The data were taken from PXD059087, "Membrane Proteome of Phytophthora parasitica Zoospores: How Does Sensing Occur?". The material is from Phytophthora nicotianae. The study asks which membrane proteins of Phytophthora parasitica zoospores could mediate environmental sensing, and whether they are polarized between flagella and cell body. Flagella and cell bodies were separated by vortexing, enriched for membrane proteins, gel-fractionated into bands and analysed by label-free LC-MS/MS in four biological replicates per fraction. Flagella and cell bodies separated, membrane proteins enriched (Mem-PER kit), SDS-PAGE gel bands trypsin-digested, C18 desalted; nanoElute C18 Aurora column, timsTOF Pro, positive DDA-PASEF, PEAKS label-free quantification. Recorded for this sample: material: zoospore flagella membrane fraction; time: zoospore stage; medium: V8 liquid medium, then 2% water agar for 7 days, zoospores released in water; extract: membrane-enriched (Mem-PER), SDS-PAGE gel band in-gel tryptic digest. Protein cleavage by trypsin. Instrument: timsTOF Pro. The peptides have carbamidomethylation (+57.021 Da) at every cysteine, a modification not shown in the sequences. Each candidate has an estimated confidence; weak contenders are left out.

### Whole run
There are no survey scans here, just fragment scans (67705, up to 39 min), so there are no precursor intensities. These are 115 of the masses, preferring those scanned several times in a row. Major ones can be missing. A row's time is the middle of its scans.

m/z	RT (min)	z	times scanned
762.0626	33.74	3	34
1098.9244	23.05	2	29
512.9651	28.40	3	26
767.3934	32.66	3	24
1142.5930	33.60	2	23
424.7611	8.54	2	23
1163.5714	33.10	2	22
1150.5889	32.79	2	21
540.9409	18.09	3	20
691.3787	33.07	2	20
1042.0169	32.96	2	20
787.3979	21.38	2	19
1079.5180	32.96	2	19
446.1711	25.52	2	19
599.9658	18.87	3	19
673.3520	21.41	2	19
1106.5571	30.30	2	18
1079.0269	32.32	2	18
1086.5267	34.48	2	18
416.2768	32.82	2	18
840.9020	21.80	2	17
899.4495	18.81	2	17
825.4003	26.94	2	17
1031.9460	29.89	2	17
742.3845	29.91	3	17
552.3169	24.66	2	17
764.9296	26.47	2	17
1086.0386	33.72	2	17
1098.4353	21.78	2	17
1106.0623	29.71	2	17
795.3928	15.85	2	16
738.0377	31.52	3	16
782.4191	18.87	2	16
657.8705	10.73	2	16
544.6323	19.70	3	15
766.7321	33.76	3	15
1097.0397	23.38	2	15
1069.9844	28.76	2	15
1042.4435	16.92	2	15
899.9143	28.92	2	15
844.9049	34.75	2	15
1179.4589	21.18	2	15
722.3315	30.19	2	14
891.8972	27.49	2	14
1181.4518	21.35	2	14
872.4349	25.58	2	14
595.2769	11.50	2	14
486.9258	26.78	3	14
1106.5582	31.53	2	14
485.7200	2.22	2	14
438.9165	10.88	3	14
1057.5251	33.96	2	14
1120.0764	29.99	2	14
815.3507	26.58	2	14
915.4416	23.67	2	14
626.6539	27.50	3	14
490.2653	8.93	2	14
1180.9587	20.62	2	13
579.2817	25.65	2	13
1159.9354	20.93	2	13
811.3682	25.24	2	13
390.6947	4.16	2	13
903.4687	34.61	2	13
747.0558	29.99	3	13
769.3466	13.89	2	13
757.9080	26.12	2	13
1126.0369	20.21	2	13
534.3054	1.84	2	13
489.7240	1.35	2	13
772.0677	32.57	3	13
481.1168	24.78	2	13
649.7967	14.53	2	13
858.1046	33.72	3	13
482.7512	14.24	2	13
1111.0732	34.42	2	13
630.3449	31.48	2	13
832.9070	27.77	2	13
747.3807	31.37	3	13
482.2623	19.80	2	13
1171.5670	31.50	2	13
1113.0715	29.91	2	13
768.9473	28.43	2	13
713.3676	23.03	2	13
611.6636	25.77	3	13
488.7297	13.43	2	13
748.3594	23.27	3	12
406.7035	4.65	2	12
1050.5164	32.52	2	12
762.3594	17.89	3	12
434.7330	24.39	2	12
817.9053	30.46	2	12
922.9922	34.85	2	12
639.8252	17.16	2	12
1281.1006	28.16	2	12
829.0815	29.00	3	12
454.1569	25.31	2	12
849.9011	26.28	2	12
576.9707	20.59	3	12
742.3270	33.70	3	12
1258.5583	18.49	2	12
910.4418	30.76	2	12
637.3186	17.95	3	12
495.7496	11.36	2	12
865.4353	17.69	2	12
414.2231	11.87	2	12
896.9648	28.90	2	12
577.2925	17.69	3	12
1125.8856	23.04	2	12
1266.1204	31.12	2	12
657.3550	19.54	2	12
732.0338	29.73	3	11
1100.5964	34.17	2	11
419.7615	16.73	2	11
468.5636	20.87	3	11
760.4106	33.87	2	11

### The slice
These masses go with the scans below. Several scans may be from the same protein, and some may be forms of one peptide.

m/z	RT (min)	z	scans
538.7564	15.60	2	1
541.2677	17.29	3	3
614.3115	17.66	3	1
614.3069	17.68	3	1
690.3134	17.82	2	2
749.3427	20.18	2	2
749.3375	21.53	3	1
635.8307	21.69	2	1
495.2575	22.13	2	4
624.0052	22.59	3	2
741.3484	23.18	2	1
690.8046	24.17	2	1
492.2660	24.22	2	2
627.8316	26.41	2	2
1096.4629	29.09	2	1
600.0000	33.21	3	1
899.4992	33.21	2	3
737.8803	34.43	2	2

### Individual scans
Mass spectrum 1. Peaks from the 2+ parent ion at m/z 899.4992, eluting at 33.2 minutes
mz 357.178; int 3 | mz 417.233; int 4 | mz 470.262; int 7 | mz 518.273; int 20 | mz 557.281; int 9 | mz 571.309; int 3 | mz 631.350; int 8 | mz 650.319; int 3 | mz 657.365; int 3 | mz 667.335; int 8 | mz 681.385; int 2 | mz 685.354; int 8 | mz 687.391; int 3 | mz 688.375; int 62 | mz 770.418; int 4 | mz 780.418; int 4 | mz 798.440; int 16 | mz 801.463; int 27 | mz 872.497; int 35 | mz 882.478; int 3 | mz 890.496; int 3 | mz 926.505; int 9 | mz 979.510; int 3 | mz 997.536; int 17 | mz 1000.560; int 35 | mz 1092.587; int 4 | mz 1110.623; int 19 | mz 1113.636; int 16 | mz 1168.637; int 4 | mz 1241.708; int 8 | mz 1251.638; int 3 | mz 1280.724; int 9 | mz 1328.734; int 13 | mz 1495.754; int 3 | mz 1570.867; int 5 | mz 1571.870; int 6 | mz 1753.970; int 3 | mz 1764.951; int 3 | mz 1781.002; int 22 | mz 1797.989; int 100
Top candidate: GGIELSQLQAIGITNQR
Reliability: very strong
Labelled peaks: 357.178 -> b4 | 470.262 -> b5 | 518.273 -> y4 | 631.350 -> y5 | 667.335 -> b7-18 | 685.354 -> b7 | 688.375 -> y6 | 780.418 -> b8-18 | 798.440 -> b8 | 801.463 -> y7 | 872.497 -> y8 | 890.496 -> precursor-18^2 | 926.505 -> b9 | 997.536 -> b10 | 1000.560 -> y9 | 1110.623 -> b11 | 1113.636 -> y10 | 1241.708 -> y11 | 1280.724 -> b13 | 1328.734 -> y12 | 1570.867 -> y14 | 1571.870 -> y14 M+1 | 1797.989 -> precursor

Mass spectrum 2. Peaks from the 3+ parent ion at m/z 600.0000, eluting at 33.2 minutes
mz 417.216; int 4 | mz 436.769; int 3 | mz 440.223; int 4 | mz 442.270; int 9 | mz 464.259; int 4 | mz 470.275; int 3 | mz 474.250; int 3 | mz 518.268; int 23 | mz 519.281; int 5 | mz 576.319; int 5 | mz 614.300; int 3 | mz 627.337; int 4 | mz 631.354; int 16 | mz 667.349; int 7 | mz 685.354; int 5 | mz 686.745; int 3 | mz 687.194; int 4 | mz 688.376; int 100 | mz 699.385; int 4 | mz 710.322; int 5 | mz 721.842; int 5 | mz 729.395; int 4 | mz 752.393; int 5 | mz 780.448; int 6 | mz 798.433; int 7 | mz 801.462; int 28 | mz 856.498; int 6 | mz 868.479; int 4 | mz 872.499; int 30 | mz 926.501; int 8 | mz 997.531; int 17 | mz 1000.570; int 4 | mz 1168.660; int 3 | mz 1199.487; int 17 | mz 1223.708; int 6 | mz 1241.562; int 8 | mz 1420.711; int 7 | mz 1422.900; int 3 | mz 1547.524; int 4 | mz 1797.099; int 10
The same neutral mass as scan 1, at another charge and at about the same time. Shared peaks include that scan's b9, b10, y4, y5, y6, y7, y8 and y9.
Top candidate: GGIELSQLQAIGITNQR
Reliability: very strong
Labelled peaks: 417.216 -> y3 | 442.270 -> int LSQL | 518.268 -> y4 | 631.354 -> y5 | 667.349 -> b7-18 | 685.354 -> b7 | 688.376 -> y6 | 798.433 -> b8 | 801.462 -> y7 | 872.499 -> y8 | 926.501 -> b9 | 997.531 -> b10 | 1000.570 -> y9 | 1223.708 -> y11-18

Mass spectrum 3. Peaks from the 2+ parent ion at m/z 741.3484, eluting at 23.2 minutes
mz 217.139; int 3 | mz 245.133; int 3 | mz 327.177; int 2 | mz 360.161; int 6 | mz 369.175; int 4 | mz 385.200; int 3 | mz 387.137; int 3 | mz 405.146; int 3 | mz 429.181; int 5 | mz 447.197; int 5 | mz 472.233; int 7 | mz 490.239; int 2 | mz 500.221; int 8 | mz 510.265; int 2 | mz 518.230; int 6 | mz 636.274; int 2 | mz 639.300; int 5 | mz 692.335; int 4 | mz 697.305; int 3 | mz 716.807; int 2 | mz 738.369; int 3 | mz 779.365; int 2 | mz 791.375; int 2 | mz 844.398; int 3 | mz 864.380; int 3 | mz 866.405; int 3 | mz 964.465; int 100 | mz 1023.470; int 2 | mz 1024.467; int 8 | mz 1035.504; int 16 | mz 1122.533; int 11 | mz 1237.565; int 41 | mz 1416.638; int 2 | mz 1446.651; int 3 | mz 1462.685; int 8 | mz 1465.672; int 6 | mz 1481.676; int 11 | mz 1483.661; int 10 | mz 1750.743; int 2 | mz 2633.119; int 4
Top candidate: MIDSAPEVEEYAK
Reliability: very strong
Labelled peaks: 217.139 -> a2 | 245.133 -> b2 | 360.161 -> b3 | 429.181 -> b4-18 | 447.197 -> b4 | 490.239 -> a5 | 500.221 -> b5-18 | 518.230 -> b5 | 639.300 -> y5 | 738.369 -> y6 | 964.465 -> y8 | 1035.504 -> y9 | 1122.533 -> y10 | 1237.565 -> y11

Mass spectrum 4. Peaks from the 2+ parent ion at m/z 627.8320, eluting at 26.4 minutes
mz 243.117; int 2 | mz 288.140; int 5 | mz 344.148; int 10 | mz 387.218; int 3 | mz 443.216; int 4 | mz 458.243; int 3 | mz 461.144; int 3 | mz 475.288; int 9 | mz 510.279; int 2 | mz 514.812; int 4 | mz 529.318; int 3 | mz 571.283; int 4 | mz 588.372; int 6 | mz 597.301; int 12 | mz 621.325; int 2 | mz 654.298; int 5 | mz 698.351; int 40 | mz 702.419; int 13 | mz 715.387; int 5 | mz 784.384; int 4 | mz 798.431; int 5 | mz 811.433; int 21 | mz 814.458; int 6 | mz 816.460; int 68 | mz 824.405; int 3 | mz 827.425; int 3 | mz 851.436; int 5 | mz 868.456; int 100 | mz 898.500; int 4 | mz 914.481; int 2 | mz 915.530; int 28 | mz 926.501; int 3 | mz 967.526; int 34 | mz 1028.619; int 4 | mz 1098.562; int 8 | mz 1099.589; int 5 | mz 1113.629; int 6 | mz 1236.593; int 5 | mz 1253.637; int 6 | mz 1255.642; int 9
Top candidate: GVMVGLTSYATR
Reliability: very strong
Labelled peaks: 288.140 -> b3 | 597.301 -> y5 | 698.351 -> y6 | 811.433 -> y7 | 851.436 -> y8-17 | 868.456 -> y8 | 967.526 -> y9 | 1098.562 -> y10

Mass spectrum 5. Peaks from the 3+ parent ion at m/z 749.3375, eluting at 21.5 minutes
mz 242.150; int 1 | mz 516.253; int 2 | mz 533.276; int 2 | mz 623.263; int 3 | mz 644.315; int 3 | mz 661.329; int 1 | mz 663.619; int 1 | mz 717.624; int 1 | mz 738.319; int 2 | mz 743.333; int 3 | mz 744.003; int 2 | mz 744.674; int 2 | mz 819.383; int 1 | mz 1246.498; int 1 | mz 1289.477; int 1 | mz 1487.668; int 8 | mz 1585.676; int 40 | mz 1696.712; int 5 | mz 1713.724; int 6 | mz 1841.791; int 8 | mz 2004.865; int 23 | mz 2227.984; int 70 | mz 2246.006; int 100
Top candidate: QIYQQPGWCEHDADEITR
Reliability: strong
Labelled peaks: 242.150 -> b2 | 516.253 -> b4-17 | 533.276 -> b4 | 623.263 -> y10^2 | 644.315 -> b5-17 | 661.329 -> b5 | 743.333 -> precursor-18^3 | 819.383 -> y7 | 1585.676 -> y13 | 1696.712 -> y14-17 | 1713.724 -> y14 | 1841.791 -> y15 | 2004.865 -> y16 | 2246.006 -> precursor

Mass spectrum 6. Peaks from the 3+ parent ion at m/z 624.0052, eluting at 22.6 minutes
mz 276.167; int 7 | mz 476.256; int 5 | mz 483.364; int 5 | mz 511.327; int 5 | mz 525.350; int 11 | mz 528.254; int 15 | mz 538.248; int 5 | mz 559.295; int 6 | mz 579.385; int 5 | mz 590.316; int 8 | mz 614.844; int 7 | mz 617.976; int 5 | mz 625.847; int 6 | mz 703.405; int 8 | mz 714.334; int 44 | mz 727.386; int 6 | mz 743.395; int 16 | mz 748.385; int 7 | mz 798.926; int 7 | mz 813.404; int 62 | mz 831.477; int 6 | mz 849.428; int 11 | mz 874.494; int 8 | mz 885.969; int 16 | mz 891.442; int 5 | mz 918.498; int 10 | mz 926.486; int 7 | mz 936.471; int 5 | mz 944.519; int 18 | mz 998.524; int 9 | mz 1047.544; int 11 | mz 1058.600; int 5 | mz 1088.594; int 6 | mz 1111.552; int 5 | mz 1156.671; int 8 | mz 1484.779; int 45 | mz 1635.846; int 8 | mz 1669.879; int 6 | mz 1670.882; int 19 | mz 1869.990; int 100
Top candidate: VTGKPLYNAIVWHDTR
Reliability: very strong
Labelled peaks: 276.167 -> y2 | 528.254 -> y4 | 714.334 -> y5 | 813.404 -> y6 | 885.969 -> y15^2 | 926.486 -> y7 | 944.519 -> b9 | 1111.552 -> y9 | 1156.671 -> b11 | 1484.779 -> y12 | 1669.879 -> y14 | 1869.990 -> precursor

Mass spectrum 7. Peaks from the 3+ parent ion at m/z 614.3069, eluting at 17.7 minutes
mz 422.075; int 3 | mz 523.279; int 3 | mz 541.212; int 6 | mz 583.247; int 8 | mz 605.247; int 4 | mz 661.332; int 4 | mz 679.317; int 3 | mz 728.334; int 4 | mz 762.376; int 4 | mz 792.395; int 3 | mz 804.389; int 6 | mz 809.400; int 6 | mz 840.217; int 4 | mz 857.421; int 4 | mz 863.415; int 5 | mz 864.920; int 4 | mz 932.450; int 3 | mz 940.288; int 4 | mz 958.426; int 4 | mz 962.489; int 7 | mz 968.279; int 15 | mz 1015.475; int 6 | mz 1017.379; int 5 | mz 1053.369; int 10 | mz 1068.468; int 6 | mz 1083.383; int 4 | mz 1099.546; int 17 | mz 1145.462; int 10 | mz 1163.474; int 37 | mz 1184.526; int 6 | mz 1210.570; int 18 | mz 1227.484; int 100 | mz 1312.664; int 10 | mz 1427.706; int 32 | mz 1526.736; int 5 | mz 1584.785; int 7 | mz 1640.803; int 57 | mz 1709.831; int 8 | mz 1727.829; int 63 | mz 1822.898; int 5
Top candidate: LSGGVDGGVHVTDVTNASR
Reliability: strong
Labelled peaks: 762.376 -> y7 | 792.395 -> y16^2 | 863.415 -> y8 | 962.489 -> y9 | 1099.546 -> y10 | 1312.664 -> y13 | 1427.706 -> y14 | 1526.736 -> y15 | 1640.803 -> y17 | 1709.831 -> y18-18 | 1727.829 -> y18

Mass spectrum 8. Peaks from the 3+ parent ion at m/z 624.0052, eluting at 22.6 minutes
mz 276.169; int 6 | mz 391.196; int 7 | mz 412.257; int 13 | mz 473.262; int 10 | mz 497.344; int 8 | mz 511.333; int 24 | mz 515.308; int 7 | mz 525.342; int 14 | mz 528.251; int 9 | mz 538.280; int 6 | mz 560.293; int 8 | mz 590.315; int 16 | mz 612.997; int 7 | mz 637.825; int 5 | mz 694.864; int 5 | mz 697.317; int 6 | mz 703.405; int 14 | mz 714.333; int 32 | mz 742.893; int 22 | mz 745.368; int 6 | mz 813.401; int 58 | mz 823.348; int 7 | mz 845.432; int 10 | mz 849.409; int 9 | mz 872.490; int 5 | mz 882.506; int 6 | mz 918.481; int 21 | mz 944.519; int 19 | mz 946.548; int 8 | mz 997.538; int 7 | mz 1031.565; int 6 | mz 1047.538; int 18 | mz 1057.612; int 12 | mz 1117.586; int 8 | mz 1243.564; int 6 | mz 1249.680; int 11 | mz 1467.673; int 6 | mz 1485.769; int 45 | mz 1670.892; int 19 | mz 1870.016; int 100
The same precursor as scan 6 and at about the same time. Recurring here: that scan's b9, y2, y4, y5 and y6.
Top candidate: VTGKPLYNAIVWHDTR
Reliability: very strong
Labelled peaks: 276.169 -> y2 | 391.196 -> y3 | 528.251 -> y4 | 637.825 -> y10^2 | 697.317 -> y5-17 | 714.333 -> y5 | 742.893 -> y12^2 | 813.401 -> y6 | 944.519 -> b9 | 997.538 -> y8 | 1057.612 -> b10 | 1870.016 -> precursor

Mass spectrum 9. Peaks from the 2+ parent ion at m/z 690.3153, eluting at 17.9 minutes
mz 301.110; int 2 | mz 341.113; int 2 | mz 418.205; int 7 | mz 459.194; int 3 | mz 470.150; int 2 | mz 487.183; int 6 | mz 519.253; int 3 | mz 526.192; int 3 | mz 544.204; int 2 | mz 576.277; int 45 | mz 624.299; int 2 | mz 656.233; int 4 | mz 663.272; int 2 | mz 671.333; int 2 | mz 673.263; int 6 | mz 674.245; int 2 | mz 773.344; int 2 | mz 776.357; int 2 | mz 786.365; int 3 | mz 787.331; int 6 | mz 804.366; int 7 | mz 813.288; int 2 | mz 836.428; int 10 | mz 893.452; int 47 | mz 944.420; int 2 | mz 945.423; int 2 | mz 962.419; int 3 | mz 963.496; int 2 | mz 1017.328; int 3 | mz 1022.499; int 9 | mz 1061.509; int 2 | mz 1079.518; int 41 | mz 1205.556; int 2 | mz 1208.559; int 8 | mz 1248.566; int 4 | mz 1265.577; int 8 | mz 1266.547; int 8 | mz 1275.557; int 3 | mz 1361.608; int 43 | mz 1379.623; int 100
Top candidate: NGEGEGFLGTGADR
Reliability: very strong
Labelled peaks: 301.110 -> b3 | 341.113 -> b4-17 | 418.205 -> y4 | 470.150 -> b5-17 | 487.183 -> b5 | 519.253 -> y5 | 526.192 -> b6-18 | 544.204 -> b6 | 576.277 -> y6 | 673.263 -> b7-18 | 674.245 -> b7-17 | 776.357 -> a8 | 787.331 -> b8-17 | 804.366 -> b8 | 836.428 -> y8 | 893.452 -> y9 | 944.420 -> b10-18 | 945.423 -> b10-18 M+1 | 962.419 -> b10 | 1022.499 -> y10 | 1061.509 -> y11-18 | 1079.518 -> y11 | 1208.559 -> y12 | 1248.566 -> y13-17 | 1265.577 -> y13 | 1379.623 -> precursor

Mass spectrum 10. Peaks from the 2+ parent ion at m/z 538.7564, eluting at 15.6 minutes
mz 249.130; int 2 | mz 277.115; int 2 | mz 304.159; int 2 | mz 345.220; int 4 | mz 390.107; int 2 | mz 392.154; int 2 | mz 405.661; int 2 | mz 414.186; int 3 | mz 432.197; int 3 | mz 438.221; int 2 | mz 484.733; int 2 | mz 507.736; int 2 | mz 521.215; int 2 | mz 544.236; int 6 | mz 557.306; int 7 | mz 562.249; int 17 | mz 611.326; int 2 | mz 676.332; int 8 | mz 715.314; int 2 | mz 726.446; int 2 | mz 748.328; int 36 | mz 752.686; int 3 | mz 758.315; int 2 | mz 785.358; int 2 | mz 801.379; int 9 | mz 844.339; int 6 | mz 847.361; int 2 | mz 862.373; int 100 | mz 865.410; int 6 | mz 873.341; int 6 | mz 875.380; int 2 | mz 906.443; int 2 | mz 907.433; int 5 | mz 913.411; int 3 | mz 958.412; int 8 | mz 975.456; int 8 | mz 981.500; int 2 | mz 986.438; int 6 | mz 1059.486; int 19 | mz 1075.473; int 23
Top candidate: TLNWEERE
Reliability: strong
Labelled peaks: 304.159 -> y2 | 544.236 -> y4-18 | 562.249 -> y4 | 748.328 -> y5 | 862.373 -> y6 | 975.456 -> y7

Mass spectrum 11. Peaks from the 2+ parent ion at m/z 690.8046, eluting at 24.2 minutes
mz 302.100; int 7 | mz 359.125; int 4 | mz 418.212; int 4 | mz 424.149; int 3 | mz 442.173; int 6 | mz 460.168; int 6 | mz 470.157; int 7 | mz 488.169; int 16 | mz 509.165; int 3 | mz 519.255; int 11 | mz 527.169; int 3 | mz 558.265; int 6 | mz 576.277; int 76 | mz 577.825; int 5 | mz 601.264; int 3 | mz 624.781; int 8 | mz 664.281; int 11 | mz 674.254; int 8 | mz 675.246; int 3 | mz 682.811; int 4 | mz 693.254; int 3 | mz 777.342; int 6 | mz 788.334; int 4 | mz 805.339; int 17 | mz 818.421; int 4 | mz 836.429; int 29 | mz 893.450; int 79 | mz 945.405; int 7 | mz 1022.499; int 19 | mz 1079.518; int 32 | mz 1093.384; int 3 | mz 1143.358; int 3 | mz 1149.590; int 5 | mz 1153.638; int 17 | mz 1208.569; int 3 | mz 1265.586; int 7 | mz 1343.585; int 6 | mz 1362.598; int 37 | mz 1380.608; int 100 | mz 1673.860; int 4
Compared with scan 9, this peptide measures about 0.98 Da heavier. Shared peaks include scan 9's y5, y6, y8, y9, y10, y11, y12 and y13. Moved by the same mass: scan 9's b5 to 488.169, b8 to 805.339.
Top candidate: N[+0.9840]GEGEGFLGTGADR
Reliability: very strong
Labelled peaks: 302.100 -> b3 | 359.125 -> b4 | 418.212 -> y4 | 460.168 -> a5 | 470.157 -> b5-18 | 488.169 -> b5 | 519.255 -> y5 | 527.169 -> b6-18 | 558.265 -> y6-18 | 576.277 -> y6 | 624.781 -> y13-17^2 | 674.254 -> b7-18 | 777.342 -> a8 | 805.339 -> b8 | 818.421 -> y8-18 | 836.429 -> y8 | 893.450 -> y9 | 945.405 -> b10-18 | 1022.499 -> y10 | 1079.518 -> y11 | 1208.569 -> y12 | 1265.586 -> y13 | 1380.608 -> precursor

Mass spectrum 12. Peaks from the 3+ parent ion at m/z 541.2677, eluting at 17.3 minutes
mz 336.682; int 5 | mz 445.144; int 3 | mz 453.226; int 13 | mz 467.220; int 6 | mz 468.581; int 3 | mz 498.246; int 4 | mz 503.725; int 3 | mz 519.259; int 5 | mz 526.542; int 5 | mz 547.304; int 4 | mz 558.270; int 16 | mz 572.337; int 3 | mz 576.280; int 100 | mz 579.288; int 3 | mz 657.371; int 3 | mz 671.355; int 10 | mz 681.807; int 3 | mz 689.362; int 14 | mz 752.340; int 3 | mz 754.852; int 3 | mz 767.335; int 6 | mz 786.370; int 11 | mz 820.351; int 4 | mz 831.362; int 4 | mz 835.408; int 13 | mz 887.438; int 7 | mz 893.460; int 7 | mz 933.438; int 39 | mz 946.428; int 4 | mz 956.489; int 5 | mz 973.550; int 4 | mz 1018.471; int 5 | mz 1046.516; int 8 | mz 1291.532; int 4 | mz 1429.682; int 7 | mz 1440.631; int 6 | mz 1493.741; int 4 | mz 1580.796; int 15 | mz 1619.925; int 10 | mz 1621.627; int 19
Compared with scan 11, this peptide measures about 241.19 Da heavier. Recurring here: scan 11's y5, y6 and y9. Shifted by that mass: scan 11's b8 to 1046.516 (b10 here).
Top candidate: LKN[+0.9840]GEGEGFLGTGADR
Reliability: moderate
Labelled peaks: 467.220 -> b9^2 | 519.259 -> y5 | 558.270 -> y6-18 | 576.280 -> y6 | 671.355 -> y7-18 | 681.807 -> y14-18^2 | 689.362 -> y7 | 754.852 -> y15^2 | 786.370 -> b8 | 893.460 -> y9 | 933.438 -> b9 | 1046.516 -> b10 | 1429.682 -> b15-18

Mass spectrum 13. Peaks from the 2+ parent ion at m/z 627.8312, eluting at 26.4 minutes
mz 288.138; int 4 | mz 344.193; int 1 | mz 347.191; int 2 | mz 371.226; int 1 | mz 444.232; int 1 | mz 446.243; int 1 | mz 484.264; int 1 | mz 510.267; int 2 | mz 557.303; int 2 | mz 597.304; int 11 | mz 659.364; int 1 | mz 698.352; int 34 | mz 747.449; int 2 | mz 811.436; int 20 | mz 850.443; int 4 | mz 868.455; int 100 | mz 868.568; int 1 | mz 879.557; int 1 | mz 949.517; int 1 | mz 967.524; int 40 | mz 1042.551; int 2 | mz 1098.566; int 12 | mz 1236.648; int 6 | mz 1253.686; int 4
The same precursor as scan 4 and at about the same time. Recurring here: that scan's b3, y5, y6, y7, y8, y9 and y10.
Top candidate: GVMVGLTSYATR
Reliability: very strong
Labelled peaks: 288.138 -> b3 | 444.232 -> b5 | 484.264 -> y9^2 | 510.267 -> y4 | 557.303 -> b6 | 597.304 -> y5 | 698.352 -> y6 | 811.436 -> y7 | 850.443 -> y8-18 | 868.455 -> y8 | 949.517 -> y9-18 | 967.524 -> y9 | 1098.566 -> y10

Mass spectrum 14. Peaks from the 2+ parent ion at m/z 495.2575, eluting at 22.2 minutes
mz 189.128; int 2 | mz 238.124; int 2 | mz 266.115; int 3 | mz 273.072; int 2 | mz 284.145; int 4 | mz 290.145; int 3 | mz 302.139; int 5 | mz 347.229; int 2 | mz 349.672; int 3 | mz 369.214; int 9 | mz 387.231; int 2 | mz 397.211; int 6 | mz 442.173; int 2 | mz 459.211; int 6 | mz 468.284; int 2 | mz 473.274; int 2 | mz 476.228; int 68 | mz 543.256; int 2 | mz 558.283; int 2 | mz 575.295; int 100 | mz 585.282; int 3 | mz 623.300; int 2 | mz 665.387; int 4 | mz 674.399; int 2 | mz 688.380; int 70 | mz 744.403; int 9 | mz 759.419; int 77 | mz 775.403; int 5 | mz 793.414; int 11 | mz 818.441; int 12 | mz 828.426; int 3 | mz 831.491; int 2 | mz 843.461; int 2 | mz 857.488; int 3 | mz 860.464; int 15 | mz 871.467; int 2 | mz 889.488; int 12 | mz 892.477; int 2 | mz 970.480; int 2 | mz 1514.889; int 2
Top candidate: ETALVWDR
Reliability: very strong
Labelled peaks: 290.145 -> y2 | 302.139 -> b3 | 397.211 -> b4-18 | 476.228 -> y3 | 575.295 -> y4 | 688.380 -> y5 | 759.419 -> y6 | 860.464 -> y7

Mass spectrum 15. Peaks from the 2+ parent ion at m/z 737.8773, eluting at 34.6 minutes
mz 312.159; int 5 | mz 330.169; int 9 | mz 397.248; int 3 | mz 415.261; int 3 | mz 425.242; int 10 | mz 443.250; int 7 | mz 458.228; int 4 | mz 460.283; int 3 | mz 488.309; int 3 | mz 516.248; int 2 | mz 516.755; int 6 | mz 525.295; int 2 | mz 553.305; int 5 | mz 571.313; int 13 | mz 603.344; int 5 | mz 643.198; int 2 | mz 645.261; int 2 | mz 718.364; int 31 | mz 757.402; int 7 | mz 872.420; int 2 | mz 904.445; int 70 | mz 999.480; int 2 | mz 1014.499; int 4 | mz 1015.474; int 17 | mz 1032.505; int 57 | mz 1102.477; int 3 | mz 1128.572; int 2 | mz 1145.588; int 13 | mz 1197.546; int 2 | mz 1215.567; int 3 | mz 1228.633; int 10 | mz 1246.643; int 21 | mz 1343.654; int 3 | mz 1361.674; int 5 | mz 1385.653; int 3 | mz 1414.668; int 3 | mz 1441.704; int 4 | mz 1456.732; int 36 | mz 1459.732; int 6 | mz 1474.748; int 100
Top candidate: LDTLQWDDDILK
Reliability: very strong
Labelled peaks: 312.159 -> b3-18 | 330.169 -> b3 | 415.261 -> a4 | 425.242 -> b4-18 | 443.250 -> b4 | 458.228 -> int DTLQ | 488.309 -> y4 | 516.755 -> y8^2 | 553.305 -> b5-18 | 571.313 -> b5 | 603.344 -> y5 | 718.364 -> y6 | 757.402 -> b6 | 872.420 -> b7 | 904.445 -> y7 | 1014.499 -> y8-18 | 1015.474 -> y8-17 | 1032.505 -> y8 | 1102.477 -> b9 | 1128.572 -> y9-17 | 1145.588 -> y9 | 1197.546 -> b10-18 | 1215.567 -> b10 | 1228.633 -> y10-18 | 1246.643 -> y10 | 1343.654 -> y11-18 | 1361.674 -> y11 | 1474.748 -> precursor

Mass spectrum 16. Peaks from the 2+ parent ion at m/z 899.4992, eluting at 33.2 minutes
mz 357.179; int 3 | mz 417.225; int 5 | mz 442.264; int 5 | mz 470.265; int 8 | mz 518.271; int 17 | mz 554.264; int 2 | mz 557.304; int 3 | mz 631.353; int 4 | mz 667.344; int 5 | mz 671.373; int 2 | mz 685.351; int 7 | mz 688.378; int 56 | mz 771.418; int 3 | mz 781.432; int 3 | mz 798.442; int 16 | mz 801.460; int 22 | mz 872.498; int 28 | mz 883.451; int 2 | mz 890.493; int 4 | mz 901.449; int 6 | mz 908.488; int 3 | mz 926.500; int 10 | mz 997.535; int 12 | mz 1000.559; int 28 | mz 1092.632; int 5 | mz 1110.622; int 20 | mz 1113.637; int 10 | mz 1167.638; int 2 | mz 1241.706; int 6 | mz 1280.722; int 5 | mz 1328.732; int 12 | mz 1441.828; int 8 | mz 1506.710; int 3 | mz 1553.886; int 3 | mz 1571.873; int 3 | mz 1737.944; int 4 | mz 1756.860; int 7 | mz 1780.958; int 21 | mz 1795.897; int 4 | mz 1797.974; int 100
Same precursor as scan 1 and at about the same time. Shared peaks include that scan's y5, y6, y7, y8, y9, y10, y11 and y12.
Top candidate: GGIELSQLQAIGITNQR
Reliability: very strong
Labelled peaks: 357.179 -> b4 | 417.225 -> y3 | 470.265 -> b5 | 518.271 -> y4 | 557.304 -> b6 | 631.353 -> y5 | 667.344 -> b7-18 | 685.351 -> b7 | 688.378 -> y6 | 798.442 -> b8 | 801.460 -> y7 | 872.498 -> y8 | 890.493 -> precursor-18^2 | 908.488 -> b9-18 | 926.500 -> b9 | 997.535 -> b10 | 1000.559 -> y9 | 1110.622 -> b11 | 1113.637 -> y10 | 1167.638 -> b12 | 1241.706 -> y11 | 1280.722 -> b13 | 1328.732 -> y12 | 1441.828 -> y13

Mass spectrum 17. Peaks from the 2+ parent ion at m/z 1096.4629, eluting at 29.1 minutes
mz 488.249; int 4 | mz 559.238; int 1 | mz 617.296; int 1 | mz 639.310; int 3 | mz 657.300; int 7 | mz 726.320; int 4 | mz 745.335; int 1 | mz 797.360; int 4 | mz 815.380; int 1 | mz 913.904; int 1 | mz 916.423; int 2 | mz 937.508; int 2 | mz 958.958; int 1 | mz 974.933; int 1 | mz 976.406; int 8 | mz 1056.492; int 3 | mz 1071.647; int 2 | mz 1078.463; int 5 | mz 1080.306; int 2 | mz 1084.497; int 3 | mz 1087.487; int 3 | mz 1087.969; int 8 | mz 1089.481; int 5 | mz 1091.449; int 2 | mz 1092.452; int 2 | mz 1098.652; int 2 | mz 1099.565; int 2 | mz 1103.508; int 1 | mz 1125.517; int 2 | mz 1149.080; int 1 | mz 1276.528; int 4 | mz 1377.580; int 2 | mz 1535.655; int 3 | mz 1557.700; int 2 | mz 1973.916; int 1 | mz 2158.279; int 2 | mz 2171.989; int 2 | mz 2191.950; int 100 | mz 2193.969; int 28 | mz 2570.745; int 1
Top candidate: ENWQVSATWNPDM[+15.9949]EPDTR
Reliability: strong
Labelled peaks: 488.249 -> y4 | 617.296 -> y5 | 657.300 -> b5 | 726.320 -> b6-18 | 797.360 -> b7-18 | 815.380 -> b7 | 916.423 -> b8 | 974.933 -> y16^2 | 976.406 -> y8 | 1084.497 -> b9-18 | 1087.487 -> precursor-18^2 | 1087.969 -> precursor-17^2 | 1276.528 -> y10 | 1377.580 -> y11 | 1535.655 -> y13 | 2191.950 -> precursor

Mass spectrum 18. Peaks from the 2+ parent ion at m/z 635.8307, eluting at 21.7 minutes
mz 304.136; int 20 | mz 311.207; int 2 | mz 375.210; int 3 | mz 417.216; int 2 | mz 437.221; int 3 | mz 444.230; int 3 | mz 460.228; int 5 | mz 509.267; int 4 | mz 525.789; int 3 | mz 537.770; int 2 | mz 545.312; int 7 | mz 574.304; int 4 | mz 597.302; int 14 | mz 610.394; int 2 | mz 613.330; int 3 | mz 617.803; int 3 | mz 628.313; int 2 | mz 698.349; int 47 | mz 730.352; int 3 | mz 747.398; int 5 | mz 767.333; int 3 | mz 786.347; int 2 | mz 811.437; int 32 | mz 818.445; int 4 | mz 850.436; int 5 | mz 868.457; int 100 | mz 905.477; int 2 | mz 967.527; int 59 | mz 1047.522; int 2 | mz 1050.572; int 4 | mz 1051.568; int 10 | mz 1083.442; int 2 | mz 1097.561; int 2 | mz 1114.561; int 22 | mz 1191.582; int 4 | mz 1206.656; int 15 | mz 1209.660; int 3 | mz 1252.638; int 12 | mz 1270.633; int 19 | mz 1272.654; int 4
Compared with scan 4, the neutral mass is about 16.00 Da heavier. Recurring here: that scan's y5, y6, y7, y8 and y9. Shifted by that mass: scan 4's b3 to 304.136, y10 to 1114.561.
Top candidate: GVM[+15.9949]VGLTSYATR
Reliability: very strong
Labelled peaks: 304.136 -> b3 | 417.216 -> int M[+15.9949]VGL | 460.228 -> b5 | 597.302 -> y5 | 698.349 -> y6 | 811.437 -> y7 | 868.457 -> y8 | 967.527 -> y9 | 1114.561 -> y10

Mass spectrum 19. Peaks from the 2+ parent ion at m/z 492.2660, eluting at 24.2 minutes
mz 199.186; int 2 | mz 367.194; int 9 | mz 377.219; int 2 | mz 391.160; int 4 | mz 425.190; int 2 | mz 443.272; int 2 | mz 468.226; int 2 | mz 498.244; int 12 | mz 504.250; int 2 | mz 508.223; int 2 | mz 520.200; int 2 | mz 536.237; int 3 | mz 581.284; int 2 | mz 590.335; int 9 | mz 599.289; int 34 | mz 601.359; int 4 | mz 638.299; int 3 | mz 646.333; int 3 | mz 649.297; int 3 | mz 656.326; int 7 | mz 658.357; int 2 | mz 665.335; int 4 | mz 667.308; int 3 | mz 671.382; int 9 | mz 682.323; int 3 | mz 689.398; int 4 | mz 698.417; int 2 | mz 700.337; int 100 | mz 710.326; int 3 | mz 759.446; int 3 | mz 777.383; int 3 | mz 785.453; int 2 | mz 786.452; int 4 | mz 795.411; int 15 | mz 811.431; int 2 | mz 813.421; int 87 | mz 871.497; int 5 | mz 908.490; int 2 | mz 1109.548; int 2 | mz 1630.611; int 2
Top candidate: GLLTTMGYK
Reliability: very strong
Labelled peaks: 498.244 -> y4 | 581.284 -> y5-18 | 599.289 -> y5 | 682.323 -> y6-18 | 700.337 -> y6 | 795.411 -> y7-18 | 813.421 -> y7 | 908.490 -> y8-18

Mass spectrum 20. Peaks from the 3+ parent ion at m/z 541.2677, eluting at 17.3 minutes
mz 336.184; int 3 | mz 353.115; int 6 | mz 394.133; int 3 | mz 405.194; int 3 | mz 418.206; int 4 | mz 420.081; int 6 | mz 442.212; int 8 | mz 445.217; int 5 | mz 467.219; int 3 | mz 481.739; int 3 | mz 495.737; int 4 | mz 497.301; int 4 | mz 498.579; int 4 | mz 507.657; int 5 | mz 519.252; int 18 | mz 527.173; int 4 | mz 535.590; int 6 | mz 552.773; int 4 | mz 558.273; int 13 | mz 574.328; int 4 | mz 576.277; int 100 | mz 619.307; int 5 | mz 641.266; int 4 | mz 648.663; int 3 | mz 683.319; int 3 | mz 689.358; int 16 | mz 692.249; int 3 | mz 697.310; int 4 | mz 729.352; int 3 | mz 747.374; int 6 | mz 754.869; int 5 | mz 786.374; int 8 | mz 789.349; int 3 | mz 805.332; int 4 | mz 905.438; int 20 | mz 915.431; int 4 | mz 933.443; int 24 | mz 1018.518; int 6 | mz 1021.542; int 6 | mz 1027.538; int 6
Relative to scan 11, this peptide measures about 241.19 Da heavier. Shared peaks include scan 11's y4, y5 and y6. Shifted by that mass: scan 11's b5 to 729.352 (b7 here).
Top candidate: LKN[+0.9840]GEGEGFLGTGADR
Reliability: moderate
Labelled peaks: 418.206 -> y4 | 467.219 -> b9^2 | 519.252 -> y5 | 535.590 -> precursor-17^3 | 558.273 -> y6-18 | 576.277 -> y6 | 689.358 -> y7 | 729.352 -> b7 | 786.374 -> b8 | 905.438 -> a9 | 915.431 -> b9-18 | 933.443 -> b9

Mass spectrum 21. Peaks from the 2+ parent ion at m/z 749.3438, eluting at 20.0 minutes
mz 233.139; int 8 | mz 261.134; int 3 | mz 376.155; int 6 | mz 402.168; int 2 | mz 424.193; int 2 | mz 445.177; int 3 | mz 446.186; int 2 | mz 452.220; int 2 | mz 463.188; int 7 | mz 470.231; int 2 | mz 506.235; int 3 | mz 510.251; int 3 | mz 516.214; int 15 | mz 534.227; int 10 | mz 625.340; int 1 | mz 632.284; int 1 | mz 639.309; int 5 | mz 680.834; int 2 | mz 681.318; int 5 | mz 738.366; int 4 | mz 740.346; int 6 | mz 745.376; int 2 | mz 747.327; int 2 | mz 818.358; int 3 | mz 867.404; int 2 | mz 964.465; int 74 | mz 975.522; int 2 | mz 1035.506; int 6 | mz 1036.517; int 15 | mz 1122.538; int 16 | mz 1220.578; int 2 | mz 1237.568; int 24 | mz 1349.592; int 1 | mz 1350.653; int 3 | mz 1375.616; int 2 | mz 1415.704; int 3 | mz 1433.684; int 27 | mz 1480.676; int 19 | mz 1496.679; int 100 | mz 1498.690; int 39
Against scan 3, this peptide measures about 15.99 Da heavier. Recurring here: scan 3's y5, y6, y8, y9, y10 and y11. Moved by the same mass: scan 3's b3 to 376.155, b4 to 463.188, b5 to 534.227.
Top candidate: M[+15.9949]IDSAPEVEEYAK
Reliability: very strong
Labelled peaks: 376.155 -> b3 | 445.177 -> b4-18 | 463.188 -> b4 | 510.251 -> y4 | 516.214 -> b5-18 | 534.227 -> b5 | 639.309 -> y5 | 738.366 -> y6 | 740.346 -> precursor-18^2 | 747.327 -> int PEVEEY | 867.404 -> y7 | 964.465 -> y8 | 1035.506 -> y9 | 1122.538 -> y10 | 1237.568 -> y11 | 1350.653 -> y12

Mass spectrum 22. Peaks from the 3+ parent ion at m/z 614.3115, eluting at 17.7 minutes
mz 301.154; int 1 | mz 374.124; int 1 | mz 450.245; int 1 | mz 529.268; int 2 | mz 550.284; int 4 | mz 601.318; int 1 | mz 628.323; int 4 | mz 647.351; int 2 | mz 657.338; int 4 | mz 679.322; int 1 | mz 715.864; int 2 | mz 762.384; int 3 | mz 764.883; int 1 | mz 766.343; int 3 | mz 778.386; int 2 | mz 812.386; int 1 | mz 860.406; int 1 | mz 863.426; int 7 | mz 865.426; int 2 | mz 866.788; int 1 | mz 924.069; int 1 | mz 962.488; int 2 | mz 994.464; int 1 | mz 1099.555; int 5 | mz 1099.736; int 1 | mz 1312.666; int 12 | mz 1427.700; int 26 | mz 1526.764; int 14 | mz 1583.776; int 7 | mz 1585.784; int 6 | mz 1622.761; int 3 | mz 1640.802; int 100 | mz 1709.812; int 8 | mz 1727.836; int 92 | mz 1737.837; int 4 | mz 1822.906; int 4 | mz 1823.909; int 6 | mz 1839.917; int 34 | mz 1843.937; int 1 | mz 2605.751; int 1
The same precursor as scan 7 and at about the same time. Shared peaks include that scan's y8, y9, y10, y13, y14, y15, y17 and y18.
Top candidate: LSGGVDGGVHVTDVTNASR
Reliability: very strong
Labelled peaks: 301.154 -> int SGGV | 529.268 -> b6 | 550.284 -> y10^2 | 628.323 -> y12^2 | 647.351 -> y6 | 762.384 -> y7 | 812.386 -> y17-17^2 | 863.426 -> y8 | 962.488 -> y9 | 1099.555 -> y10 | 1312.666 -> y13 | 1427.700 -> y14 | 1526.764 -> y15 | 1583.776 -> y16 | 1640.802 -> y17 | 1709.812 -> y18-18 | 1727.836 -> y18

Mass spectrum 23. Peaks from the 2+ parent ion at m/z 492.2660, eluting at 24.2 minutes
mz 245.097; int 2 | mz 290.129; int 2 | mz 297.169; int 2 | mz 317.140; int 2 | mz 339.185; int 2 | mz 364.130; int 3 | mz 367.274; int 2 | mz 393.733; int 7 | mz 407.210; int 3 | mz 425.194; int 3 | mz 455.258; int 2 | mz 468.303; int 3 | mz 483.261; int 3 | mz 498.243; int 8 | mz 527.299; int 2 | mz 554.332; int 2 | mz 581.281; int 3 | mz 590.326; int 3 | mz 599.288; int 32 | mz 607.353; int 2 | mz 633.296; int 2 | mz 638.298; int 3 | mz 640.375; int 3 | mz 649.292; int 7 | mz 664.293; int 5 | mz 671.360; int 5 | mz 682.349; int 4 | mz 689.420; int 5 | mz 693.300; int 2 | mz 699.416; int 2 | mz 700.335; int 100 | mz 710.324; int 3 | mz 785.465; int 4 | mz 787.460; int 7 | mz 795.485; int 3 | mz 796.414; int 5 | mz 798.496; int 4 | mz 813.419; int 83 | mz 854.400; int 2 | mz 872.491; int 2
Same precursor as scan 19 and at about the same time. Recurring here: that scan's y4, y5, y6 and y7.
Top candidate: GLLTTMGYK
Reliability: very strong
Labelled peaks: 407.210 -> y7^2 | 483.261 -> precursor-18^2 | 498.243 -> y4 | 581.281 -> y5-18 | 599.288 -> y5 | 700.335 -> y6 | 813.419 -> y7

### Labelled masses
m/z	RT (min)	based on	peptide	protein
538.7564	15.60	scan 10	TLNWEERE	glycerol kinase (A0A0W8D2E6)
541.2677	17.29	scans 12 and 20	LKN[+0.9840]GEGEGFLGTGADR (uncertain)	glycerol kinase (A0A0W8D2E6), if the peptide is right
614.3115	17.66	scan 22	LSGGVDGGVHVTDVTNASR	glycerol kinase (A0A0W8D2E6)
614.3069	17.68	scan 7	LSGGVDGGVHVTDVTNASR	glycerol kinase (A0A0W8D2E6)
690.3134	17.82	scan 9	NGEGEGFLGTGADR	glycerol kinase (A0A0W8D2E6)
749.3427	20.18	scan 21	M[+15.9949]IDSAPEVEEYAK	glycerol kinase (A0A0W8D2E6)
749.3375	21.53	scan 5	QIYQQPGWCEHDADEITR	glycerol kinase (A0A0W8D2E6)
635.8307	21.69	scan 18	GVM[+15.9949]VGLTSYATR	glycerol kinase (A0A0W8D2E6)
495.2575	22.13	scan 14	ETALVWDR	glycerol kinase (A0A0W8D2E6)
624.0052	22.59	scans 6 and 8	VTGKPLYNAIVWHDTR	glycerol kinase (A0A0W8D2E6)
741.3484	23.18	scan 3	MIDSAPEVEEYAK	glycerol kinase (A0A0W8D2E6)
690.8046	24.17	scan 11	N[+0.9840]GEGEGFLGTGADR	glycerol kinase (A0A0W8D2E6)
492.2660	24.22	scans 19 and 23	GLLTTMGYK	glycerol kinase (A0A0W8D2E6)
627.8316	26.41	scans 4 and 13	GVMVGLTSYATR	glycerol kinase (A0A0W8D2E6)
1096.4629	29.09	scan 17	ENWQVSATWNPDM[+15.9949]EPDTR	glycerol kinase (A0A0W8D2E6)
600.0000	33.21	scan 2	GGIELSQLQAIGITNQR	glycerol kinase (A0A0W8D2E6)
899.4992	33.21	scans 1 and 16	GGIELSQLQAIGITNQR	glycerol kinase (A0A0W8D2E6)
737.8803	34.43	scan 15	LDTLQWDDDILK	glycerol kinase (A0A0W8D2E6)

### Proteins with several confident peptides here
- Scans 1, 2, 3, 4, 5, 6, 7, 8, 9, 10, 11, 13, 14, 15, 16, 17, 18, 19, 21, 22 and 23: 12 peptides of glycerol kinase (AM587_10012998, A0A0W8D2E6). These scans cover residues 79-96, 109-149, 159-172, 222-240, 246-257, 336-344, 374-386, 414-425, 514-531 and 545-552 of its 552 residues. Scans 12 and 20 may belong here too.